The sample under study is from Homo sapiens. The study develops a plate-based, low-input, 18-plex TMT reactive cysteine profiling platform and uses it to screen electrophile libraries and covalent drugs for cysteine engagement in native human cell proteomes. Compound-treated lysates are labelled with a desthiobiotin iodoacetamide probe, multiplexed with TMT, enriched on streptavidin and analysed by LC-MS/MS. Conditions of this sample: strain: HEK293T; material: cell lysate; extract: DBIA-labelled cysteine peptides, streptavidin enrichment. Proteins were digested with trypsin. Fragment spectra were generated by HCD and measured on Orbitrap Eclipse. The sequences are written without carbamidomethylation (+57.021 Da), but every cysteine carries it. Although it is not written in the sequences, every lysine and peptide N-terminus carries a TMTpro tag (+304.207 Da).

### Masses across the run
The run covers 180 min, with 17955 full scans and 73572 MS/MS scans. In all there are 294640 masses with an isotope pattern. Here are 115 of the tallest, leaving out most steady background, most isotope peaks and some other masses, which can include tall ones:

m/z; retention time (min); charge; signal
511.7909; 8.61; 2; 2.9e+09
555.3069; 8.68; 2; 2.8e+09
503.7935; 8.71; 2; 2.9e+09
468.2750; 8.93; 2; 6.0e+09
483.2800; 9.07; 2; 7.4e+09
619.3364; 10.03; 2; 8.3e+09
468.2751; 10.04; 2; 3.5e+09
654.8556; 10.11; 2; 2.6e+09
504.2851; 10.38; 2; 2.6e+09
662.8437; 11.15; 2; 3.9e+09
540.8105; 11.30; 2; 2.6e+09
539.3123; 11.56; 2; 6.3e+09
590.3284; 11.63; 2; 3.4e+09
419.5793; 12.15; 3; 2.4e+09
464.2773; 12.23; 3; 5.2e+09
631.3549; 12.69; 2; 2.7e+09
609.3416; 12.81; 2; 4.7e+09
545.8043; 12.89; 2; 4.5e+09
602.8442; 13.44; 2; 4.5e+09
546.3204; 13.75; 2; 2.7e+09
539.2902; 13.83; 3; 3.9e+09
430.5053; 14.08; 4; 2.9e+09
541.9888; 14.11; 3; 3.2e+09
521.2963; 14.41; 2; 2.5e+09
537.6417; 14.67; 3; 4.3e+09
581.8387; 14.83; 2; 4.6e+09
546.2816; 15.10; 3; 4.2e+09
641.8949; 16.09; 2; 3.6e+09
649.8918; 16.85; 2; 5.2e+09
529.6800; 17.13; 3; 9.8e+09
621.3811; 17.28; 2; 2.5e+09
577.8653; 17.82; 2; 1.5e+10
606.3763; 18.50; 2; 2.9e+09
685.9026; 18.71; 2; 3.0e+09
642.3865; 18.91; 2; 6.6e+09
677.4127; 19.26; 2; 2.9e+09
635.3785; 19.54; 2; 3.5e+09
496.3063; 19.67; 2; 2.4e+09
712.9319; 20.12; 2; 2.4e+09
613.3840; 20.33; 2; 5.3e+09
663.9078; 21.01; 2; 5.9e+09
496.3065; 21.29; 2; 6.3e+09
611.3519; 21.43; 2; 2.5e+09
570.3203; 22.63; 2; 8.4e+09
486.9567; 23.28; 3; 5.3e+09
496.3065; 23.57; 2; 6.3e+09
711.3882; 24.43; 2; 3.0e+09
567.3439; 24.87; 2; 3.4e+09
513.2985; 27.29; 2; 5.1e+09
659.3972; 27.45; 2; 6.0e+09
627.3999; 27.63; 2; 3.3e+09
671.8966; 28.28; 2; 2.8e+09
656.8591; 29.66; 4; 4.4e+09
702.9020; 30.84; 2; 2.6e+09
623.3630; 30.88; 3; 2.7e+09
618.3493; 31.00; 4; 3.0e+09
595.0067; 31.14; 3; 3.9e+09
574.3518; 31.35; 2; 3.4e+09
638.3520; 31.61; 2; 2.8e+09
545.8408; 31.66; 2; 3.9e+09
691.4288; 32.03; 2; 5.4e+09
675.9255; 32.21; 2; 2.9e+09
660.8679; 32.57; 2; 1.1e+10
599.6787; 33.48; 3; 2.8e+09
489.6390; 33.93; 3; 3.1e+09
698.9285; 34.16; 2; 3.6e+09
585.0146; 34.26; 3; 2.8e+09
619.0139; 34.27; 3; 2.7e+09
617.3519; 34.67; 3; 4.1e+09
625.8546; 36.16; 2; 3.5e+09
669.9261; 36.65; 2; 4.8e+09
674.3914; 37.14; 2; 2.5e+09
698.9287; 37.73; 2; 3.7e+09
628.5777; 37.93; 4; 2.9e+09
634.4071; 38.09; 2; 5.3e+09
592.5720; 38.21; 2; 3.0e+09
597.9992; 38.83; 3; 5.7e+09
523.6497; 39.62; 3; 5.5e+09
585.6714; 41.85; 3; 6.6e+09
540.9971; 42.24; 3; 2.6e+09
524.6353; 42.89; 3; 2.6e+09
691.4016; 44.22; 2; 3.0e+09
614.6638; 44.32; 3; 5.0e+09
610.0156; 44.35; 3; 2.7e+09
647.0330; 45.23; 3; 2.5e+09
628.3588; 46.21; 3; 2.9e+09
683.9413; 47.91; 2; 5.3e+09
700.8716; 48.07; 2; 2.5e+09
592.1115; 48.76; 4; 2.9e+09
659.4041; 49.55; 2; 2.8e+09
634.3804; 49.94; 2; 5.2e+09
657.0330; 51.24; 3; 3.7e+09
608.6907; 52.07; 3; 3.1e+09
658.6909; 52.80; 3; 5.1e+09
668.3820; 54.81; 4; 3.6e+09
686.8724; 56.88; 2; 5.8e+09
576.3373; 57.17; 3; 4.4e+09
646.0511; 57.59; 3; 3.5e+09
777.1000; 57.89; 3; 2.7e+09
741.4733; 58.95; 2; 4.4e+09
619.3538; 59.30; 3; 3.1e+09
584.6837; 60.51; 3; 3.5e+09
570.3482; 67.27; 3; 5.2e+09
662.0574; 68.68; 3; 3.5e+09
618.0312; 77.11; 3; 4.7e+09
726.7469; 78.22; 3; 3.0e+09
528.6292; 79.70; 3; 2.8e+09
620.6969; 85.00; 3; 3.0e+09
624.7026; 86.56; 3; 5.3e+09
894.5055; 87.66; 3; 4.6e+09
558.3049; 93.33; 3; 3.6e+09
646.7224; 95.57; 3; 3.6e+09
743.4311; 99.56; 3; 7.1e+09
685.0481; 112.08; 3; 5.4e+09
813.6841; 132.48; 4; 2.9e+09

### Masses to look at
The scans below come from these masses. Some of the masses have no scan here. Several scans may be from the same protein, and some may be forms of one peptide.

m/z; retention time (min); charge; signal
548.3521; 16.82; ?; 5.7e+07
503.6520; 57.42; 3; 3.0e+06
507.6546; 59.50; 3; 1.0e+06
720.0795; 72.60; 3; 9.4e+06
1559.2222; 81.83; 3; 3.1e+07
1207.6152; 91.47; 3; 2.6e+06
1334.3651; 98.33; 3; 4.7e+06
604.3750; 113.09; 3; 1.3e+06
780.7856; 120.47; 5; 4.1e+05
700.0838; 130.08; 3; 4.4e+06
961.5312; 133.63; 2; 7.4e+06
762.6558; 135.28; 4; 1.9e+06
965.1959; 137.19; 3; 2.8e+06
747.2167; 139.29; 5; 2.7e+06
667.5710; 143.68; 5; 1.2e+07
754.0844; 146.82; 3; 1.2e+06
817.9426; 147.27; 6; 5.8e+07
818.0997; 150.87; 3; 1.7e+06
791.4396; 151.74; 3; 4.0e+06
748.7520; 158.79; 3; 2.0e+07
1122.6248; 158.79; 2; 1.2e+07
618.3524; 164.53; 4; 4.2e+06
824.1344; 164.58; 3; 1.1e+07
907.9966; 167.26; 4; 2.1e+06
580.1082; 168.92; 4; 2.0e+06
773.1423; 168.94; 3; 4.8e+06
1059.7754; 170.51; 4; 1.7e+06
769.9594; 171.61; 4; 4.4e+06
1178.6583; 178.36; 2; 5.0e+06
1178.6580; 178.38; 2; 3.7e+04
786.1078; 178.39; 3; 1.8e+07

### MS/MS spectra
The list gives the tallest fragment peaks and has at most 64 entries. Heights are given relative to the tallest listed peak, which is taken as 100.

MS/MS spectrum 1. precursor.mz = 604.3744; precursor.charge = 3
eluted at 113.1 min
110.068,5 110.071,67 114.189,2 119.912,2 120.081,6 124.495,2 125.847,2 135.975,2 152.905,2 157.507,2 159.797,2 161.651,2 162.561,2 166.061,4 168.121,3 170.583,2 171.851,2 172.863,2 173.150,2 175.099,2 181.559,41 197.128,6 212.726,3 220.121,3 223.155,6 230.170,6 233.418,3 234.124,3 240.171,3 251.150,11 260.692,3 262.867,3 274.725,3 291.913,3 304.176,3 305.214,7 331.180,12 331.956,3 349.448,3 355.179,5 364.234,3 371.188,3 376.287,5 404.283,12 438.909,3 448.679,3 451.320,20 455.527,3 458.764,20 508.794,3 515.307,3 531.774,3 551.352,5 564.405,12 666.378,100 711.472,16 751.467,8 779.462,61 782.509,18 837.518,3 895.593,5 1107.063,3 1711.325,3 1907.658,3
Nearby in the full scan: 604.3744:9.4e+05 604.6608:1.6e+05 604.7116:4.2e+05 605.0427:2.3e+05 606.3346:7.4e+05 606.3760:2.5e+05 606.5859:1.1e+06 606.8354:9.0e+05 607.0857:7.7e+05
What each peak is: y1 +K (451.32); y2 +L (564.41); y3 +F (711.47); y4 +A (782.51); y5 +L (895.59); b1 +V (404.28); b2 +F (551.35); b3 +D (666.38); b4 +I (779.46); b5^2 +H (458.76); b6^2 +L (515.31); a1 (376.29); a4 (751.47); int. IH-CO (223.16); int. IH (251.15); int. IHL (364.23); imm H (110.07); imm F (120.08); cleaved tag (305.21)
Candidates, best first:
1. VFDIHLAFLK (99%)

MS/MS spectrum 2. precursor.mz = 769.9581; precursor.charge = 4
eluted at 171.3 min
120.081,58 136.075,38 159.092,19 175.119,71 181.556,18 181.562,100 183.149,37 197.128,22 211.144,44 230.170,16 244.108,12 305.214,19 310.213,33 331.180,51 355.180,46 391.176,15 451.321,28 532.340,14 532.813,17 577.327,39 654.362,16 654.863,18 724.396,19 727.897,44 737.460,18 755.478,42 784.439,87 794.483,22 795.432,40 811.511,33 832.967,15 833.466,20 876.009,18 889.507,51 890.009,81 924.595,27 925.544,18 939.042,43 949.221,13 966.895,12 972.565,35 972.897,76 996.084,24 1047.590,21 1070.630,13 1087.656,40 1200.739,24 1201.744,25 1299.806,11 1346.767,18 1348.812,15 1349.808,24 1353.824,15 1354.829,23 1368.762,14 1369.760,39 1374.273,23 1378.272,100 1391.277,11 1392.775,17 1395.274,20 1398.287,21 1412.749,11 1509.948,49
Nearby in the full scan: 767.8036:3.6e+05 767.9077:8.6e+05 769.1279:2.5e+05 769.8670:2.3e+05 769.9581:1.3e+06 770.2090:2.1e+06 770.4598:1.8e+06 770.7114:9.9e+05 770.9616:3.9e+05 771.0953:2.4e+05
What each peak is: y1 +R (175.12); y4 +GFK (811.51); y5 +L (924.60); y6 +Y (1087.66); y7 +I (1200.74); y8 +V (1299.81); y10 +PL (1509.95); y10^2 (755.48); b3 +GSQ (577.33); b4 +F (724.40); b5 +A (795.43); b7^2 +IR (532.81); b9^2 +WG (654.36); b10^2 +F (727.90); b11^2 +I (784.44); b12^2 +P (832.97); b13^2 +L (889.51); b14^2 +V (939.04); y3-NH3 (737.46); y4-NH3 (794.48); y6-NH3 (1070.63); b7-NH3 (1047.59); int. IP-CO (183.15); int. IP (211.14); int. WG (244.11); int. PLV (310.21); int. WGF (391.18); imm F (120.08); imm Y (136.08); imm W (159.09); cleaved tag (305.21); b9^2+i (654.86); b12^2+i (833.47); b13^2+i (890.01); y7+i (1201.74)
Candidates, best first:
1. GSQFAIRWGFIPLVIYLGFKR (99%)

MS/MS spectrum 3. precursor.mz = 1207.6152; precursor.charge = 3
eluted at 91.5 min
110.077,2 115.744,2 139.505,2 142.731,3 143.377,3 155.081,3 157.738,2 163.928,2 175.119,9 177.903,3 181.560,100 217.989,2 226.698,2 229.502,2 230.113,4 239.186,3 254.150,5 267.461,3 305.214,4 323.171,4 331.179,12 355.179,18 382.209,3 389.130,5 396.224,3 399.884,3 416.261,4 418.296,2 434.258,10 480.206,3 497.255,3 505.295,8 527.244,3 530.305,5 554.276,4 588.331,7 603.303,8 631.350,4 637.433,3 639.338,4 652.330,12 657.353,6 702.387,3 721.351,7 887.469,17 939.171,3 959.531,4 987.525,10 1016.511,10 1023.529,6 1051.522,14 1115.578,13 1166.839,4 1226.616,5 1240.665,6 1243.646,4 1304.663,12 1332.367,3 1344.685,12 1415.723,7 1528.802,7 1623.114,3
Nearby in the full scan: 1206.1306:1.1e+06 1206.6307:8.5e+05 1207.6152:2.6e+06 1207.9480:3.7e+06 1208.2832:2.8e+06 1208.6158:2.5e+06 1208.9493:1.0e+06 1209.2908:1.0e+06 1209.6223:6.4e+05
What each peak is: y1 +R (175.12); y3 +LQ (416.26); y4 +N (530.31); y5 +T (631.35); y6 +A (702.39); y8 +GQ (887.47); y9 +E (1016.51); y10 +V (1115.58); y11 +Q (1243.65); y12 +T (1344.69); y13 +A (1415.72); y14 +L (1528.80); b8^2 (603.30); b9 +V (1304.66); y11-NH3 (1226.62); int. PGV (254.15); int. MCP (389.13); int. PGVSGE (527.24); cleaved tag (305.21)
Candidates, best first:
1. VREAMCPGVSGEDSSLLLATQVEGQATNLQR (99%)

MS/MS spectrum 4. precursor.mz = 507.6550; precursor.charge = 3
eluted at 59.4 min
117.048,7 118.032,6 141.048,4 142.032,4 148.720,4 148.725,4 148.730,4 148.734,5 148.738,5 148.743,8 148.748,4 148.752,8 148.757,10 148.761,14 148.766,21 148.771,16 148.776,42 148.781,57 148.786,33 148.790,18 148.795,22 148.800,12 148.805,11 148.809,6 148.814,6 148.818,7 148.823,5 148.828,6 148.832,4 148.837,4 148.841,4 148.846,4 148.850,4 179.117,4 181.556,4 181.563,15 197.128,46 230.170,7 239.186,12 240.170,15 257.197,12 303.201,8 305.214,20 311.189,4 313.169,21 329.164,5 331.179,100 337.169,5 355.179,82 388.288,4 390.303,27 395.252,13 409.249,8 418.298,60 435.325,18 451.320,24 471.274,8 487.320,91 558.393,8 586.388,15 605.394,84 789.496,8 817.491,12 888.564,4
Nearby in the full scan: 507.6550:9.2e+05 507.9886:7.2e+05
What each peak is: -
Candidates, best first: none found

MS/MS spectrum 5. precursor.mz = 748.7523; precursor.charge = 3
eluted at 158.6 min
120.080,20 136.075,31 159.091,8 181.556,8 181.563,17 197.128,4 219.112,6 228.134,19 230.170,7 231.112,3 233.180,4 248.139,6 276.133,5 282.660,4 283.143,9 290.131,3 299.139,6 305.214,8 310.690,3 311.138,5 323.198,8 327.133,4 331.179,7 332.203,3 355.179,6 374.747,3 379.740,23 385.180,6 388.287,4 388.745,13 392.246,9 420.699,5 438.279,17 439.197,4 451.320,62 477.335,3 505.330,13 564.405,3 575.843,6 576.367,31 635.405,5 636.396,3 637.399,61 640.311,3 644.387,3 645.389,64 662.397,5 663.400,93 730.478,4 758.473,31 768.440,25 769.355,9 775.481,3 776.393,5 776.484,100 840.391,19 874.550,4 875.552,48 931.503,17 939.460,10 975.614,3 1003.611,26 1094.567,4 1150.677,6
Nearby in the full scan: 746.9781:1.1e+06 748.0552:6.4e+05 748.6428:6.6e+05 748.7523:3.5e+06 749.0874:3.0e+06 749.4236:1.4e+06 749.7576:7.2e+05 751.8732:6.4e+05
What each peak is: y1 +K (451.32); y2 +W (637.40); y3 +M (768.44); y4 +Y (931.50); y5 +Y (1094.57); b1 +S (392.25); b2 +L (505.33); b3 +A (576.37); b4 +S (663.40); b5 +I (776.48); b6 +V (875.55); b7 +Q (1003.61); b8 +F (1150.68); y2-NH3^2 (310.69); b4-H2O (645.39); b5-H2O (758.47); a2 (477.34); a4 (635.41); a7 (975.61); int. VQ (228.13); int. QF-CO (248.14); int. QF (276.13); int. FY-CO (283.14); int. YY-CO (299.14); int. FY (311.14); int. YY (327.13); int. QFY (439.20); imm F (120.08); imm Y (136.08); imm W (159.09); cleaved tag (305.21)
Candidates, best first:
1. SLASIVQFYYMWK (99%)

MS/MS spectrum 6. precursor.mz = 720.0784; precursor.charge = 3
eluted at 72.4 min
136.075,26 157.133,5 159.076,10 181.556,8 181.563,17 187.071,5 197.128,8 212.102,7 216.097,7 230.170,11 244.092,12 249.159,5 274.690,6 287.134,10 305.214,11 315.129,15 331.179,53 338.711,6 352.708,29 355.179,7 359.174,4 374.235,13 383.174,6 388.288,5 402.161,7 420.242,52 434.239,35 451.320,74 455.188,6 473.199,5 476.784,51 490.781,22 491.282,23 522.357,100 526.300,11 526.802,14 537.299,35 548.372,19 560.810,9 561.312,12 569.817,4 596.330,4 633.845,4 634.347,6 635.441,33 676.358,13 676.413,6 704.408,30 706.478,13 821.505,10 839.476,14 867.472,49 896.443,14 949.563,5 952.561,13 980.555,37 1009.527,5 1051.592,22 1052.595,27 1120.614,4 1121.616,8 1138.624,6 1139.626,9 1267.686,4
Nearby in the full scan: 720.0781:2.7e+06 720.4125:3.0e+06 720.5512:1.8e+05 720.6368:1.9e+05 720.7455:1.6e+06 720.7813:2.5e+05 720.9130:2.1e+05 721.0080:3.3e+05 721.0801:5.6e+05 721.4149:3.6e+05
What each peak is: -
Candidates, best first: unidentified

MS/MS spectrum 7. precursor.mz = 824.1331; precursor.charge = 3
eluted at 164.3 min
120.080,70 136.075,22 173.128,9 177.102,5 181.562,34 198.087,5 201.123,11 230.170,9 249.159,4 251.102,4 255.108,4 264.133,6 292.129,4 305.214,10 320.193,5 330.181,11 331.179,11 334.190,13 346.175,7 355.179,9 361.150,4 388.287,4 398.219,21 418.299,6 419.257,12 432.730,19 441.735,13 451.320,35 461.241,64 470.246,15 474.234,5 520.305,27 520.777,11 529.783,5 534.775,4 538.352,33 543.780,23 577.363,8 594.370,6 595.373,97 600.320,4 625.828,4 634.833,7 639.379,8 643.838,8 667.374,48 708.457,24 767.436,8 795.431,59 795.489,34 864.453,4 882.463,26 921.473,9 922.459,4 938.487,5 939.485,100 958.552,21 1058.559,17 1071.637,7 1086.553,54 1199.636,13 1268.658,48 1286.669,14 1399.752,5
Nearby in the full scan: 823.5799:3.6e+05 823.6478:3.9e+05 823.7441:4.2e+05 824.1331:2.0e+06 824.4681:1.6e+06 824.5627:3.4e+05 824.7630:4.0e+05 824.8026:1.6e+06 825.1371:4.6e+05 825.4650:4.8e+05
What each peak is: y1 +K (451.32); y2 +S (538.35); y3 +G (595.37); y4 +I (708.46); y5 +S (795.49); y6 +Y (958.55); y7 +L (1071.64); b1 +N (419.26); b2 +T (520.31); b3 +F (667.37); b4 +Q (795.43); b5 +S (882.46); b6 +G (939.49); b7 +F (1086.55); b8 +L (1199.64); b9 +S (1286.67); b10 +I (1399.75); y3-H2O (577.36); b5-H2O (864.45); b6-H2O (921.47); b6-NH3 (922.46); b9-H2O (1268.66); a3 (639.38); a4 (767.44); a7 (1058.56); int. LS-CO (173.13); int. LS (201.12); int. YS (251.10); int. SGF (292.13); imm F (120.08); imm Y (136.08); cleaved tag (305.21)
Candidates, best first:
1. NTFQSGFLSILYSIGSK (99%)

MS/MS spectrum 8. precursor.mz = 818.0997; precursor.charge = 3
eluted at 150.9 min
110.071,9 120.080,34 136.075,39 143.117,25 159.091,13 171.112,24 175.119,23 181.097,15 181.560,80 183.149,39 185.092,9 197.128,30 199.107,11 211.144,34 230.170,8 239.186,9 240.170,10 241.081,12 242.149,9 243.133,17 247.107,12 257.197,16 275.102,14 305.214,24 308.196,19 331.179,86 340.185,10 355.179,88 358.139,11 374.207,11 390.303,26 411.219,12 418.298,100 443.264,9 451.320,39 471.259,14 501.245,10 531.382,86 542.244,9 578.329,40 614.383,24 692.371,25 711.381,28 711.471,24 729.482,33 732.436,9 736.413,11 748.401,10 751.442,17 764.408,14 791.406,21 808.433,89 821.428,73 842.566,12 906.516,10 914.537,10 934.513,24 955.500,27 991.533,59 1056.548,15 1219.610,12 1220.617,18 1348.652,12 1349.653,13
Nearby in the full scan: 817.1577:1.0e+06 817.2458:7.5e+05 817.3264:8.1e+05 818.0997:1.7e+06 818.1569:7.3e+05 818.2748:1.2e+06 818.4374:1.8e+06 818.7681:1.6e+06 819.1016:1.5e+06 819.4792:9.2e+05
What each peak is: y1 +R (175.12); y3 +YY (501.25); y5 +PL (711.38); y6 +P (808.43); y7 +F (955.50); y8 +T (1056.55); y9 +Y (1219.61); y10 +E (1348.65); b1 +I (418.30); b2 +C (578.33); b3 +W (764.41); b4 +G (821.43); b5 +L (934.51); b6 +G (991.53); y6-NH3 (791.41); a1 (390.30); a3 (736.41); a5 (906.52); int. GL-CO (143.12); int. GL (171.11); int. PL-CO (183.15); int. PL (211.14); int. IE (243.13); int. PPL (308.20); int. PLY (374.21); int. PPLY (471.26); imm F (120.08); imm Y (136.08); imm W (159.09); cleaved tag (305.21); y10+i (1349.65)
Candidates, best first:
1. ICWGLGIEYTFPPLYYR (99%)

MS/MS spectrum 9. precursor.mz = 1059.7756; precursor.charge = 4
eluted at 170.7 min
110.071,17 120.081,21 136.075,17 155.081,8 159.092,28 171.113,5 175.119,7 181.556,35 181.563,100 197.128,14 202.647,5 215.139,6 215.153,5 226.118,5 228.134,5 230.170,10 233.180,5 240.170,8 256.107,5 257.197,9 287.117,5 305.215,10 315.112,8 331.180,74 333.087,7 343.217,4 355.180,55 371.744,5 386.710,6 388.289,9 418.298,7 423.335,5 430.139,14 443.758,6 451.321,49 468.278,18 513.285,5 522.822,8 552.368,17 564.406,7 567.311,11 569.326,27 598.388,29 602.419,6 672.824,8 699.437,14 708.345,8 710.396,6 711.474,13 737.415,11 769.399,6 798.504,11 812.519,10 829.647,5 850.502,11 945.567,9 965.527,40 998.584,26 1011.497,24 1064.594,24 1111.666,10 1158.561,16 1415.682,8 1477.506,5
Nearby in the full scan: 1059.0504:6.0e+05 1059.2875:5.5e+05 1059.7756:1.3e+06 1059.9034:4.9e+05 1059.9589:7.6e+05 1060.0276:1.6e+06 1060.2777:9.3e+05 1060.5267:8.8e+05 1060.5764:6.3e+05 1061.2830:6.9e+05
What each peak is: y1 +K (451.32); y2 +F (598.39); y3 +L (711.47); y4 +S (798.50); b2 +FD (567.31); b6 (1011.50); b7 +F (1158.56); b9 +WA (1415.68); int. PGC (315.11); int. GCD (333.09); int. PGCD (430.14); imm H (110.07); imm F (120.08); imm Y (136.08); imm W (159.09); cleaved tag (305.22)
Candidates, best first:
1. FDTVEDFWALYNHIQLSSNLM[Oxidation]PGCDYSLFK isolated at M+1 (70%)
2. FDTVEDFWALYNHIQLSSNLMP[Oxidation]GCDYSLFK isolated at M+1 (10%)

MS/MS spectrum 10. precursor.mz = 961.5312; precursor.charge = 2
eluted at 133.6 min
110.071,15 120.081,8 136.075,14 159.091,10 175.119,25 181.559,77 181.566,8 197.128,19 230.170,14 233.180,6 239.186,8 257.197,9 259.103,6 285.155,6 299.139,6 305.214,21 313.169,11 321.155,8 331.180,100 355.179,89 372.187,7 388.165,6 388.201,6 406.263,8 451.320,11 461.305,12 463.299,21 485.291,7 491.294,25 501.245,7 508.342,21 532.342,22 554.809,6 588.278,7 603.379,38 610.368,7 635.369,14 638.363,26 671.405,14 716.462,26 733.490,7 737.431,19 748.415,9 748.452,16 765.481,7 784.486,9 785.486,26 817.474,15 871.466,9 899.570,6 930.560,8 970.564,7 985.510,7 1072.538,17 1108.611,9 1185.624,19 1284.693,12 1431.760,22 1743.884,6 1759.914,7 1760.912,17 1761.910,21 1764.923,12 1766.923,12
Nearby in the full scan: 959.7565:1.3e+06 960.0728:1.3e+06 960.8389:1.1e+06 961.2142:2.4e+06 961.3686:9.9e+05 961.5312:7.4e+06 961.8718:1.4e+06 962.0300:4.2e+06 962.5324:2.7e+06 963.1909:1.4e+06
What each peak is: y1 +R (175.12); y3 +YY (501.25); y4 +S (588.28); y7 +GLL (871.47); y8 +N (985.51); y9 +S (1072.54); y10 +L (1185.62); y11 +V (1284.69); y12 +F (1431.76); b1 +W (491.29); b2 +F (638.36); b3 +V (737.43); b7 (1108.61); y2-NH3 (321.16); a1 (463.30); a2 (610.37); int. SNG (259.10); int. NGL (285.16); int. LSNG (372.19); imm F (120.08); imm Y (136.08); imm W (159.09); cleaved tag (305.21)
Candidates, best first:
1. WFVLSNGLLSYYR (99%)

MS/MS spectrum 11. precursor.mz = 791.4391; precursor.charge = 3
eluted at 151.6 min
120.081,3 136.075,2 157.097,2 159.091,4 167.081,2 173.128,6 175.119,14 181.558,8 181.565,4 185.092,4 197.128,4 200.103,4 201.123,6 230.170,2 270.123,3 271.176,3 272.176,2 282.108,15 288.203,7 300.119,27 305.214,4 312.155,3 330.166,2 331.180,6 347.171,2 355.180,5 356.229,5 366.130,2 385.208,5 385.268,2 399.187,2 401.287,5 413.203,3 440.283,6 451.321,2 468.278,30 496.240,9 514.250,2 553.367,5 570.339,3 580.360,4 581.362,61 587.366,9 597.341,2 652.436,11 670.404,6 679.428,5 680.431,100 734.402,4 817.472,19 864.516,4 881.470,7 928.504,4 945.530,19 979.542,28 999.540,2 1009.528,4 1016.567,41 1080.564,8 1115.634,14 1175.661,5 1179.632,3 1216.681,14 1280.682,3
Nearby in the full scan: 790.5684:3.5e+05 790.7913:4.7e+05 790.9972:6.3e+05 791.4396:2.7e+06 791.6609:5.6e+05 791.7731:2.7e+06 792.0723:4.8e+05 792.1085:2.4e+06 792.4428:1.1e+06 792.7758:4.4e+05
What each peak is: y1 +R (175.12); y2 +I (288.20); y3 +I (401.29); y4 +W (587.37); y5 +M[Oxidation] (734.40); y6 +F (881.47); y7 +Q (1009.53); y8 +A (1080.56); y9 +V (1179.63); y10 +T (1280.68); b1 +Y (468.28); b2 +L (581.36); b3 +V (680.43); b5 +PS (864.52); b6 +D (979.54); y2-NH3 (271.18); y4-NH3 (570.34); y5-CH4SO (670.40); y6-CH4SO (817.47); y7-CH4SO (945.53); y8-CH4SO (1016.57); y9-CH4SO (1115.63); y10-CH4SO (1216.68); b8-H2O (1175.66); a1 (440.28); a2 (553.37); a3 (652.44); int. PS-CO (157.10); int. PS-H2O (167.08); int. TV-CO (173.13); int. PS (185.09); int. VP (197.13); int. AQ (200.10); int. TV (201.12); int. PSD-H2O (282.11); int. PSD (300.12); int. DIT-H2O (312.16); int. DIT (330.17); int. AQF (347.17); int. VPSD (399.19); int. PSDI (413.20); int. PSDIT (514.25); imm F (120.08); imm Y (136.08); imm W (159.09); cleaved tag (305.21)
Candidates, best first:
1. YLVPSDITVAQFM[Oxidation]WIIR (99%)

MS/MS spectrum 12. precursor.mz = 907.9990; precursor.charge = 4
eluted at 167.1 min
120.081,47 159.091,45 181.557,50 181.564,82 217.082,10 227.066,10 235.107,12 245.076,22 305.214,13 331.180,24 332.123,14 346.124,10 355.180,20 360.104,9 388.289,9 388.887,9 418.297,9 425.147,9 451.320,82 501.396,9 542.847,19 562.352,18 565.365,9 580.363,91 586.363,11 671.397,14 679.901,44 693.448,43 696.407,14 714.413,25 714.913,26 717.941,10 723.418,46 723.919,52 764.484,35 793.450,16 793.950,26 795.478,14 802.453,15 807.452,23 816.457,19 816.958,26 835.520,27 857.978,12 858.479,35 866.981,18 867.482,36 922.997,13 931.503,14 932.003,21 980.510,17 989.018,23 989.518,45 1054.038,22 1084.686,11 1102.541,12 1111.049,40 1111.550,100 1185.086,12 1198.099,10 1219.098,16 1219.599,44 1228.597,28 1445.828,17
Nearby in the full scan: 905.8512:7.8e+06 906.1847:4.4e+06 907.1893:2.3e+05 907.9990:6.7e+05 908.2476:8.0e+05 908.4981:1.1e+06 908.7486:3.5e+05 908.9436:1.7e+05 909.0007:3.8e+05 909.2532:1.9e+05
What each peak is: y1 +K (451.32); y2 +E (580.36); y3 +L (693.45); y4 +A (764.48); y5 +A (835.52); b10^2 (679.90); b11 +S (1445.83); b11^2 (723.42); b12^2 +W (816.46); b13^2 +T (866.98); b14^2 +E (931.50); b15^2 +D (989.02); b17^2 +ED (1111.05); y2-H2O (562.35); b11-H2O^2 (714.41); b12-H2O^2 (807.45); b13-H2O^2 (857.98); b14-NH3^2 (923.00); b15-NH3^2 (980.51); b17-NH3^2 (1102.54); b19-H2O^2 (1219.10); b19-NH3^2 (1219.60); int. ED-CO (217.08); int. ED-H2O (227.07); int. FS (235.11); int. ED (245.08); int. TED (346.12); int. DED (360.10); imm F (120.08); imm W (159.09); cleaved tag (305.21); b11-H2O^2+i (714.91); b11^2+i (723.92); b12^2+i (816.96); b13^2+i (867.48); b14^2+i (932.00); b15^2+i (989.52); b17^2+i (1111.55)
Candidates, best first:
1. ERPALLVSSTSWTEDEDFSILLAALEK (90%)

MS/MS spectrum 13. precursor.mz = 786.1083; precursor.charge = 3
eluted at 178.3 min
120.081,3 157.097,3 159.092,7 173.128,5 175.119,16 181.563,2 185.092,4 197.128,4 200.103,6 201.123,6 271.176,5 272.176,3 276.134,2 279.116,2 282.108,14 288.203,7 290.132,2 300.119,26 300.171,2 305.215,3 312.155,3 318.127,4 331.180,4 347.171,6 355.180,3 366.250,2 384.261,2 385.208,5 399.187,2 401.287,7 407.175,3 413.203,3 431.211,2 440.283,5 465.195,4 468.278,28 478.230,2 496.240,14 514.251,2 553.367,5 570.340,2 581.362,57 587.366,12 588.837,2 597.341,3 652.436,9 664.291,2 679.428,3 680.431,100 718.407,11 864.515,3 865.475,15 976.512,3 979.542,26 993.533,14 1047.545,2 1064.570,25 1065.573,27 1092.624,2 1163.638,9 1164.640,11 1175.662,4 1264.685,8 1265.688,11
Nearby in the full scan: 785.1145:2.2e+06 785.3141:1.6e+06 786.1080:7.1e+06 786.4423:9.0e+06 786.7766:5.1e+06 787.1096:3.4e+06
Compared with scan 11, this peptide measures about 15.99 Da lighter. Shared peaks include scan 11's b2, b3, b5, b6, y1, y2, y3 and y4. Moved by the same mass: scan 11's y5 to 718.41, y6 to 865.48, y7 to 993.53, y8 to 1064.57, y9 to 1163.64.
What each peak is: y1 +R (175.12); y2 +I (288.20); y3 +I (401.29); y4 +W (587.37); y5 +M (718.41); y6 +F (865.48); y7 +Q (993.53); y8 +A (1064.57); y9 +V (1163.64); y10 +T (1264.69); b1 +Y (468.28); b2 +L (581.36); b3 +V (680.43); b5 +PS (864.52); b6 +D (979.54); b7 +I (1092.62); y2-NH3 (271.18); y3-NH3 (384.26); y4-NH3 (570.34); y7-NH3 (976.51); y8-NH3 (1047.55); b8-H2O (1175.66); a1 (440.28); a2 (553.37); a3 (652.44); int. PS-CO (157.10); int. TV-CO (173.13); int. PS (185.09); int. VP (197.13); int. AQ (200.10); int. TV (201.12); int. WI-CO (272.18); int. QF (276.13); int. FM (279.12); int. PSD-H2O (282.11); int. MW-CO (290.13); int. PSD (300.12); int. WI (300.17); int. MW (318.13); int. AQF (347.17); int. VPSD (399.19); int. QFM (407.18); int. PSDI (413.20); int. MWI (431.21); int. FMW (465.20); int. PSDIT (514.25); imm F (120.08); imm W (159.09); cleaved tag (305.22); y8+i (1065.57); y9+i (1164.64); y10+i (1265.69)
Candidates, best first:
1. YLVPSDITVAQFMWIIR (99%)

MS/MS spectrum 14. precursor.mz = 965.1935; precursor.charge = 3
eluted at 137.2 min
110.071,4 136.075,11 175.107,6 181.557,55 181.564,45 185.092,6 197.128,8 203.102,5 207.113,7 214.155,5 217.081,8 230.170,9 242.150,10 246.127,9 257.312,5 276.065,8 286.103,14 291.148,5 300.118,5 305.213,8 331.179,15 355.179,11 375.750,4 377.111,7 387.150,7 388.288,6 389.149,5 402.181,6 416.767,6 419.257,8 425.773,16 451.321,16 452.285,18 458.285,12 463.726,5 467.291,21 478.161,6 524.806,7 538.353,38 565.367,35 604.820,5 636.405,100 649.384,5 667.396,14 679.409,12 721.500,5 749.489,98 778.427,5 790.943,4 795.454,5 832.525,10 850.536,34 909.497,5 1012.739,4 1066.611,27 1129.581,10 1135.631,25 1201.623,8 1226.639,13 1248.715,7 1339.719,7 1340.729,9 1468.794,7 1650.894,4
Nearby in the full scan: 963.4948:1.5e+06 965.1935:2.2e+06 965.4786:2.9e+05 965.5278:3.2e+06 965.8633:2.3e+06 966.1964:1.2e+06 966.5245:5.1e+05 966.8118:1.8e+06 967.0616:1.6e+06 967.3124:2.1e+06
What each peak is: y1 +K (451.32); y2 +S (538.35); y3 +E (667.40); y4 +Q (795.45); y5 +N (909.50); y7 +YG (1129.58); b1 +F (452.29); b2 +L (565.37); b3 +A (636.41); b4 +I (749.49); b5 +T (850.54); b7 +TD (1066.61); b8 +C (1226.64); b9 +L (1339.72); y3-H2O (649.38); y4-NH3 (778.43); y12-NH3 (1650.89); b5-H2O (832.53); int. TT-CO (175.11); int. TT-H2O (185.09); int. TT (203.10); int. LQ-CO (214.16); int. TD (217.08); int. LQ (242.15); int. DC (276.07); int. TDC (377.11); int. DCL (389.15); int. CLQ (402.18); int. TTDC (478.16); imm Y (136.08); cleaved tag (305.21); b9+i (1340.73)
Candidates, best first:
1. FLAITTDCLQLLAYGNQESK (85%)
2. FLAITTDCLQILAYGNQESK (10%)

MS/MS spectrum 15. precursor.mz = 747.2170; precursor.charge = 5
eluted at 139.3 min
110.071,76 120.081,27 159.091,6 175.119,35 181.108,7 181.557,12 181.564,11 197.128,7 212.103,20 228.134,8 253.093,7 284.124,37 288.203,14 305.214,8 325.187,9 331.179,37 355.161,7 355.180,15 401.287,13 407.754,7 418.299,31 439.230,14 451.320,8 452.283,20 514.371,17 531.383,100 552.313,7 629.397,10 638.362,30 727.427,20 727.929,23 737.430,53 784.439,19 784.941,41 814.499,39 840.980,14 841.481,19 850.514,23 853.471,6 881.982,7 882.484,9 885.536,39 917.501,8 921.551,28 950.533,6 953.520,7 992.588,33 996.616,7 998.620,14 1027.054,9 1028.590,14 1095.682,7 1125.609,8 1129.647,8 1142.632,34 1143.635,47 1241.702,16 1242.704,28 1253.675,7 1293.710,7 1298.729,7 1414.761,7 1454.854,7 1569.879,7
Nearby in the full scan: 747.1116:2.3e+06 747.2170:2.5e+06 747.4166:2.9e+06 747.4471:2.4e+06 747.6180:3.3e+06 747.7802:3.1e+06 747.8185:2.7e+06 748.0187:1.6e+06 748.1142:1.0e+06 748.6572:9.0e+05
What each peak is: y1 +R (175.12); y5 (996.62); y6 +V (1095.68); y11^2 (784.94); y12^2 +H (853.47); y13^2 +G (881.98); y14^2 +A (917.50); y20^2 (1253.68); b1 +F (452.28); b2 +W (638.36); b3 +V (737.43); b4 +L (850.51); b5 +A (921.55); b6 +A (992.59); b7 +H (1129.65); b11^2 (784.44); b12^2 +L (840.98); b26^3 (1143.64); int. PN (212.10); int. NL (228.13); int. HD (253.09); int. PNL (325.19); int. PNLN (439.23); int. PNLNL (552.31); imm H (110.07); imm F (120.08); imm W (159.09); cleaved tag (305.21); b12^2+i (841.48); y13^2+i (882.48)
Candidates, best first:
1. FWVLAAHPNLNLFAAGHDGGMIVFKLER (99%)

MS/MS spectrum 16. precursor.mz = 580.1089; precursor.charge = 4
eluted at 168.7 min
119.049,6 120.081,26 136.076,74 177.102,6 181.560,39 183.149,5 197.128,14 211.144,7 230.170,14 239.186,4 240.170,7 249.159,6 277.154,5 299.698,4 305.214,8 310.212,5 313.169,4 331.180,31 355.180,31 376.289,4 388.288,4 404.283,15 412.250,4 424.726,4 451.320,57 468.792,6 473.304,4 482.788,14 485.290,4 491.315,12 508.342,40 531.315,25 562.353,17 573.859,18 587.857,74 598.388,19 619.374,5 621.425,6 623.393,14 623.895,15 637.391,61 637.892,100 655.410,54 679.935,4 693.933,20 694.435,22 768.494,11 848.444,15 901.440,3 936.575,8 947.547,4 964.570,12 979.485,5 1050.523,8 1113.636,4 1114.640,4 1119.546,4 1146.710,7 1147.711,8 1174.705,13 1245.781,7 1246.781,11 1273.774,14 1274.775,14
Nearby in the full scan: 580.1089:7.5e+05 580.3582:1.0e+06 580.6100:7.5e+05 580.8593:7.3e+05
What each peak is: y1 +K (451.32); y2 +F (598.39); y2^2 (299.70); y3 +G (655.41); y4 +L (768.49); b5 (964.57); b5^2 (482.79); b6^2 +P (531.32); b7 +L (1174.71); b7^2 (587.86); b8 +V (1273.77); b8^2 (637.39); b9^2 +I (693.93); b5-NH3 (947.55); a5 (936.58); a7 (1146.71); a8 (1245.78); int. IP-CO (183.15); int. IP (211.14); int. IY-CO (249.16); int. IY (277.15); int. PLV (310.21); imm F (120.08); imm Y (136.08); cleaved tag (305.21); b9^2+i (694.44); a7+i (1147.71); a8+i (1246.78); b8+i (1274.78)
Candidates, best first:
1. RWGFIPLVIYLGFK (99%)

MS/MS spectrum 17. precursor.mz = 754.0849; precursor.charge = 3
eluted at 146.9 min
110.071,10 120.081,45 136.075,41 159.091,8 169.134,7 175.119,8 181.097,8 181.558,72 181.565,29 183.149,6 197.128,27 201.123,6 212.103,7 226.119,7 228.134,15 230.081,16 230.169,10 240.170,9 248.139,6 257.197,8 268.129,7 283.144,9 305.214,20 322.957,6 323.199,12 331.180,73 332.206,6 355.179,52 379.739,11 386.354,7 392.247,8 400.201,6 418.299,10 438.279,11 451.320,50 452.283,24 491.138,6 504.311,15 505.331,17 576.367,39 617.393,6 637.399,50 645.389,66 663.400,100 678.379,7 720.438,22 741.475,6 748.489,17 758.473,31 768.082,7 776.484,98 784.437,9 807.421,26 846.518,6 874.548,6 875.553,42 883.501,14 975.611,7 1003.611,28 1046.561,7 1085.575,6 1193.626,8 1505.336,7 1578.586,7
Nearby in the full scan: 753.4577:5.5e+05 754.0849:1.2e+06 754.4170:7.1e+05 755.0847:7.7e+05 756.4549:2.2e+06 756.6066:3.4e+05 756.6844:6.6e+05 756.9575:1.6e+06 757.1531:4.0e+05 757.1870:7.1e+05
Against scan 5, this peptide measures about 16.00 Da heavier. Recurring here: scan 5's b2, b3, b4, b5, b6, b7, y1 and y2. Shifted by that mass: scan 5's y3 to 784.44.
What each peak is: y1 +K (451.32); y2 +W (637.40); y3 +M[Oxidation] (784.44); b1 +S (392.25); b2 +L (505.33); b3 +A (576.37); b4 +S (663.40); b5 +I (776.48); b6 +V (875.55); b7 +Q (1003.61); y3-CH4SO (720.44); y4-CH4SO (883.50); y5-CH4SO (1046.56); y6-CH4SO (1193.63); b4-H2O (645.39); b5-H2O (758.47); a5 (748.49); a7 (975.61); int. SI (201.12); int. VQ (228.13); imm F (120.08); imm Y (136.08); imm W (159.09); cleaved tag (305.21)
Candidates, best first:
1. SLASIVQFYYM[Oxidation]WK (99%)

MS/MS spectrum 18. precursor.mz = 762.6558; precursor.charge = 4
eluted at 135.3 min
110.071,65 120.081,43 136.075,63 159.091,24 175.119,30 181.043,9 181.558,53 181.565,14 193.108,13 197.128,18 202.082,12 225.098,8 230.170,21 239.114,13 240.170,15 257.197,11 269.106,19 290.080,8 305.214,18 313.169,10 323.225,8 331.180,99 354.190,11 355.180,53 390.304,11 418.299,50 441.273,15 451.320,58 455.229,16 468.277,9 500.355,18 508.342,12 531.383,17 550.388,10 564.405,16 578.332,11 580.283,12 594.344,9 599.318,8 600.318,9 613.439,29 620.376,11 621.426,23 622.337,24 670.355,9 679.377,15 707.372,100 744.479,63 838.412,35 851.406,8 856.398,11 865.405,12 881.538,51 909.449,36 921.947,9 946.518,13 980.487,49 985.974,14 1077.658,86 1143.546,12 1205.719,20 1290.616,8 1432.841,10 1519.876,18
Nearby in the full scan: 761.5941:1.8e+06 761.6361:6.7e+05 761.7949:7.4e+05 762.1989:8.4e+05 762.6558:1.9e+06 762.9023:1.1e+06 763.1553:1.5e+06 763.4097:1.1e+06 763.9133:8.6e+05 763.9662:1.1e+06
What each peak is: y1 +R (175.12); y4 +LVL (500.36); y5 +I (613.44); y6 +M (744.48); y7 +H (881.54); y7^2 (441.27); y9 +PV (1077.66); y10 +Q (1205.72); y12 +NL (1432.84); y13 +S (1519.88); b1 +I (418.30); b2 +C (578.33); b3 +E (707.37); b4 +M (838.41); b5 +A (909.45); b6 +A (980.49); b7 +Y (1143.55); b8 +F (1290.62); b12^2 (865.41); b13^2 +L (921.95); b14^2 +Q (985.97); b12-H2O^2 (856.40); a1 (390.30); a3 (679.38); int. PV (197.13); int. SN (202.08); int. HS (225.10); int. TH (239.11); int. HM (269.11); int. CE (290.08); imm H (110.07); imm F (120.08); imm Y (136.08); cleaved tag (305.21)
Candidates, best first:
1. ICEMAAYFTHSNLQPVHMILVLR (99%)

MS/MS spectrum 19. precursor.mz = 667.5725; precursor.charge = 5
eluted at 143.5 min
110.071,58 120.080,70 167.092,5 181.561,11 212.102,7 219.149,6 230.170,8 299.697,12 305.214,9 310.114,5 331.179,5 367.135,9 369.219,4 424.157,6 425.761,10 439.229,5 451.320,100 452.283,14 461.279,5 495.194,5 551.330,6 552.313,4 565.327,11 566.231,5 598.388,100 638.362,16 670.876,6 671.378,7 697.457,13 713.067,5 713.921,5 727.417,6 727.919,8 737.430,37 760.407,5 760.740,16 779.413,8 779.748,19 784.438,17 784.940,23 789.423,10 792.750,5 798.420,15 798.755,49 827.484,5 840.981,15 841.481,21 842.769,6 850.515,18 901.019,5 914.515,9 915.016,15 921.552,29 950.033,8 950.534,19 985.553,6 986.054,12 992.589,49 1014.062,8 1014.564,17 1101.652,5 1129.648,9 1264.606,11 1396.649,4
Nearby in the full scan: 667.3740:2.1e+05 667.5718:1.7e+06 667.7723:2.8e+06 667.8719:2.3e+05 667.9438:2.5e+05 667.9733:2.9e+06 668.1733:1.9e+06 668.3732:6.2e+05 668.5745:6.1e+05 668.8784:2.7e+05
Against scan 15, this peptide measures about 398.22 Da lighter. Recurring here: scan 15's b2, b3, b4, b5, b6, b7, b11^2 and b12^2. Moved by the same mass: that scan's y5 to 598.39 (y2 here), y6 to 697.46 (y3 here).
What each peak is: y1 +K (451.32); y2 +F (598.39); y2^2 (299.70); y3 +V (697.46); b1 +F (452.28); b2 +W (638.36); b3 +V (737.43); b4 +L (850.52); b5 +A (921.55); b6 +A (992.59); b7 +H (1129.65); b7^2 (565.33); b9^2 +PN (670.88); b10^2 +L (727.42); b11^2 +N (784.44); b12^2 +L (840.98); b13^2 +F (914.52); b14^2 +A (950.03); b15^2 +A (985.55); b16^2 +G (1014.06); b18^3 +HD (760.41); b19^3 +G (779.41); b20^3 +G (798.42); a7 (1101.65); int. PN (212.10); int. GHD (310.11); int. GHDG (367.14); int. PNLN (439.23); int. PNLNL (552.31); imm H (110.07); imm F (120.08); cleaved tag (305.21); b9^2+i (671.38); b10^2+i (727.92); b19^3+i (779.75); b11^2+i (784.94); b12^2+i (841.48); b13^2+i (915.02); b15^2+i (986.05); b16^2+i (1014.56)
Candidates, best first:
1. FWVLAAHPNLNLFAAGHDGGMIVFK (99%)

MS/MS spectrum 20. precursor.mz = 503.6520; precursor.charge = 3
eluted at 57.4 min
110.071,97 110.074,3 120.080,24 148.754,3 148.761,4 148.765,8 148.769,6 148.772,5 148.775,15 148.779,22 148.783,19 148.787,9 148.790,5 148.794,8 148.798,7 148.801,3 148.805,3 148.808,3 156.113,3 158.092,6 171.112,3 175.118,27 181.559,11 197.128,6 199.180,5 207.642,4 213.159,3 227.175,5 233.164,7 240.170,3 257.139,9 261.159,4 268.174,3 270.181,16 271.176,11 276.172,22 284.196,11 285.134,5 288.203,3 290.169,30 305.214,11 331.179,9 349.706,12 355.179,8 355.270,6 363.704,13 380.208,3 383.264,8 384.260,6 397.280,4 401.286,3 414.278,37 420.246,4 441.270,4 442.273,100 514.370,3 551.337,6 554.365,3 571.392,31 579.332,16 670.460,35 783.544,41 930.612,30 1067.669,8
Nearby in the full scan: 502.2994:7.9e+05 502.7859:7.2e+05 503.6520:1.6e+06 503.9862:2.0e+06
What each peak is: y1 +R (175.12); y2 +L (288.20); y3 +L (401.29); y4 +L (514.37); y5 +G (571.39); y6 +V (670.46); y7 +L (783.54); y8 +F (930.61); y9 +H (1067.67); b1 +H (442.27); b2 +H (579.33); b2^2 (290.17); b3^2 +F (363.70); b4^2 +L (420.25); y1-NH3 (158.09); y2-NH3 (271.18); y3-NH3 (384.26); y5-NH3 (554.37); a1 (414.28); a2 (551.34); int. GL (171.11); int. LL-CO (199.18); int. LV (213.16); int. LL (227.18); int. FL-CO (233.16); int. HF-CO (257.14); int. FL (261.16); int. LVG (270.18); int. GLL (284.20); int. HF (285.13); int. LVGL (383.26); int. GLLL (397.28); imm H (110.07); imm F (120.08); cleaved tag (305.21)
Candidates, best first:
1. HHFLVGLLLR (99%)

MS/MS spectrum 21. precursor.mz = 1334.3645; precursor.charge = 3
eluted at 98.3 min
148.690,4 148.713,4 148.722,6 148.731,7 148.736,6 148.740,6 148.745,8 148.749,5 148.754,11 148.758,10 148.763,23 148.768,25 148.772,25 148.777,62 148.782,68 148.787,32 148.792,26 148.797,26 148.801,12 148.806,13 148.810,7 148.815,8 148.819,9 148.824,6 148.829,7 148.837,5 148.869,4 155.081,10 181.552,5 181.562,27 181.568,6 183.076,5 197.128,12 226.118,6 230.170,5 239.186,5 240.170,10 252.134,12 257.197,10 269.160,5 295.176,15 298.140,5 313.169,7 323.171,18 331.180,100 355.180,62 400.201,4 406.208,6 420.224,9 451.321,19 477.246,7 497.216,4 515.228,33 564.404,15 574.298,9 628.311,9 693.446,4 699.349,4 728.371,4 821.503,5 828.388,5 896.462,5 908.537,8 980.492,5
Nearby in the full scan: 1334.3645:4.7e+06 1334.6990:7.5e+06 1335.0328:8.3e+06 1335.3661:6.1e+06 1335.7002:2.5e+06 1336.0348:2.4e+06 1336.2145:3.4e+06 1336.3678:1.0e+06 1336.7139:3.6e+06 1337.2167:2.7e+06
What each peak is: -
Candidates, best first: not identified

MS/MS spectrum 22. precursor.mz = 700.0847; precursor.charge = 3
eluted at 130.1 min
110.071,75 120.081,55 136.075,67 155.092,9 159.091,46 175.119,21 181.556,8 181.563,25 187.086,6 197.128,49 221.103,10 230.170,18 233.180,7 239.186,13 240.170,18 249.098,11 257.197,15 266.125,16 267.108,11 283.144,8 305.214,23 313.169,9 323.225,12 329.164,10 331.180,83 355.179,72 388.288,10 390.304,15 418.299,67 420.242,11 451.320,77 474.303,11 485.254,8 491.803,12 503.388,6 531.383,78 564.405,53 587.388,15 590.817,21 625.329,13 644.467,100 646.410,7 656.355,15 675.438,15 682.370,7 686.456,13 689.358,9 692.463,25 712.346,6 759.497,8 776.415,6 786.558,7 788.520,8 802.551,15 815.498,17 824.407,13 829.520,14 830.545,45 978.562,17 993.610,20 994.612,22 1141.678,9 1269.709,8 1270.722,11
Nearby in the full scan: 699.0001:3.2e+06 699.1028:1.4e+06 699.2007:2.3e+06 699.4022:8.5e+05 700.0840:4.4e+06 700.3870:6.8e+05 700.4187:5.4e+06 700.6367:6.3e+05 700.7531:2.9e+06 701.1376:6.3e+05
What each peak is: y1 +K (451.32); y2 +L (564.41); y3 +Q (692.46); y4 +H (829.52); b1 +L (418.30); b2 +I (531.38); b3 +L (644.47); b4 +W (830.55); b5 +Y (993.61); y3-NH3 (675.44); a1 (390.30); a2 (503.39); a4 (802.55); int. EH-H2O (249.10); int. HQ (266.13); int. EH (267.11); imm H (110.07); imm F (120.08); imm Y (136.08); imm W (159.09); cleaved tag (305.21); b5+i (994.61)
Candidates, best first:
1. LILWYFEHQLK (99%)

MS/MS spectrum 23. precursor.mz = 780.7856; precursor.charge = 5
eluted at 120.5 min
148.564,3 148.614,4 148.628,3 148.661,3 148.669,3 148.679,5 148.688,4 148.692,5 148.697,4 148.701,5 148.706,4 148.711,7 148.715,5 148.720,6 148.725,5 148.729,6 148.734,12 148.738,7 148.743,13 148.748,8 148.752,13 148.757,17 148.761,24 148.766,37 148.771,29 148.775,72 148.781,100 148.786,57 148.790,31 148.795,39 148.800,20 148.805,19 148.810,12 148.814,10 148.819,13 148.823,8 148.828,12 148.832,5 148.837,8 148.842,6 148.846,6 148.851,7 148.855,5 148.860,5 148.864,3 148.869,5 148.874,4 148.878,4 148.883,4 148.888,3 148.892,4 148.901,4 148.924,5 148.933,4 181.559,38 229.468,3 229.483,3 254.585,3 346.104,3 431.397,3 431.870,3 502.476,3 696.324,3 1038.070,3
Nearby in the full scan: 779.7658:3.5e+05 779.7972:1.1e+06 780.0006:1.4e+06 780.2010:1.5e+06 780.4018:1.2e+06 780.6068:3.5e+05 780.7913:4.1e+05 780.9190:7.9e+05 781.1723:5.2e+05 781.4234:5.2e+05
What each peak is: -
Candidates, best first: no reliable match

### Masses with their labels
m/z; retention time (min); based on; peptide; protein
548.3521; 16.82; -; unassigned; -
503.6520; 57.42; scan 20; HHFLVGLLLR; DOCK11
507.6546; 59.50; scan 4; unassigned; -
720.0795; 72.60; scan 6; unassigned; -
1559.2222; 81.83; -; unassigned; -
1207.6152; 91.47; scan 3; VREAMCPGVSGEDSSLLLATQVEGQATNLQR; JUP
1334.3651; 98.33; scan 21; unassigned; -
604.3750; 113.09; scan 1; VFDIHLAFLK; DOCK11
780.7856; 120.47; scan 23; unassigned; -
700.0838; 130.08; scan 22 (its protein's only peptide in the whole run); LILWYFEHQLK; CEBPZ (rests on one peptide)
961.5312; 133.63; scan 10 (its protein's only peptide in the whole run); WFVLSNGLLSYYR; OSBP (rests on one peptide)
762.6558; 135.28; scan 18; ICEMAAYFTHSNLQPVHMILVLR; COPA
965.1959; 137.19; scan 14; FLAITTDCLQLLAYGNQESK; JUP (or a close relative)
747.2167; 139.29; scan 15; FWVLAAHPNLNLFAAGHDGGMIVFKLER; COPA
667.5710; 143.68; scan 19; FWVLAAHPNLNLFAAGHDGGMIVFK; COPA
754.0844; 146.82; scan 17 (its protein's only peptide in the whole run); SLASIVQFYYM[Oxidation]WK; MTA2 (rests on one peptide)
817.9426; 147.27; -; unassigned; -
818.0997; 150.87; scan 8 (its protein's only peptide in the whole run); ICWGLGIEYTFPPLYYR; MRPS15 (rests on one peptide)
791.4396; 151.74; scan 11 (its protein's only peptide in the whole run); YLVPSDITVAQFM[Oxidation]WIIR; GABARAPL2 (rests on one peptide)
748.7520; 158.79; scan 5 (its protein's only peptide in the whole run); SLASIVQFYYMWK; MTA2 (rests on one peptide)
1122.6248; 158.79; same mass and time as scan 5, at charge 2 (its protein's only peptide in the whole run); SLASIVQFYYMWK; MTA2 (rests on one peptide)
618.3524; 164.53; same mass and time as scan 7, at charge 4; NTFQSGFLSILYSIGSK; CFAP20
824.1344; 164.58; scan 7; NTFQSGFLSILYSIGSK; CFAP20
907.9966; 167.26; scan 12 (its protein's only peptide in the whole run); ERPALLVSSTSWTEDEDFSILLAALEK; ALG1 (rests on one peptide)
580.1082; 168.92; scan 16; RWGFIPLVIYLGFK; TOMM7
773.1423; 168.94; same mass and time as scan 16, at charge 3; RWGFIPLVIYLGFK; TOMM7
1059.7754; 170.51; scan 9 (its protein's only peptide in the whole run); FDTVEDFWALYNHIQLSSNLM[Oxidation]PGCDYSLFK isolated at M+1 (uncertain); EIF4E, if the peptide is right (rests on one peptide)
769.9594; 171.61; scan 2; GSQFAIRWGFIPLVIYLGFKR; TOMM7
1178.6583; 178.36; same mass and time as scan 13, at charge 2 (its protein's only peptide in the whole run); YLVPSDITVAQFMWIIR; GABARAPL2 (rests on one peptide)
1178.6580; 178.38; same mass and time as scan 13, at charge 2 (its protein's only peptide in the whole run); YLVPSDITVAQFMWIIR; GABARAPL2 (rests on one peptide)
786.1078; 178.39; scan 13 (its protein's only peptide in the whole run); YLVPSDITVAQFMWIIR; GABARAPL2 (rests on one peptide)

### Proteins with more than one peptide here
- Scans 1 and 20: 2 peptides of Dedicator of cytokinesis protein 11 (DOCK11, Q5JSL3). These scans cover residues 1112-1121 and 1436-1445 of its 2073 residues.
- Scans 2 and 16: 2 peptides of Mitochondrial import receptor subunit TOM7 homolog (TOMM7, Q9P0U1). These scans cover residues 18-38 of its 55 residues.
- Scans 3 and 14: 2 peptides of Junction plakoglobin (JUP, P14923). These scans cover residues 85-115 and 284-303 of its 745 residues. 1 of the peptides could also come from a close relative.
- Scans 15, 18 and 19: 3 peptides of Coatomer subunit alpha (COPA, P53621). These scans cover residues 294-321 and 1084-1106 of its 1224 residues.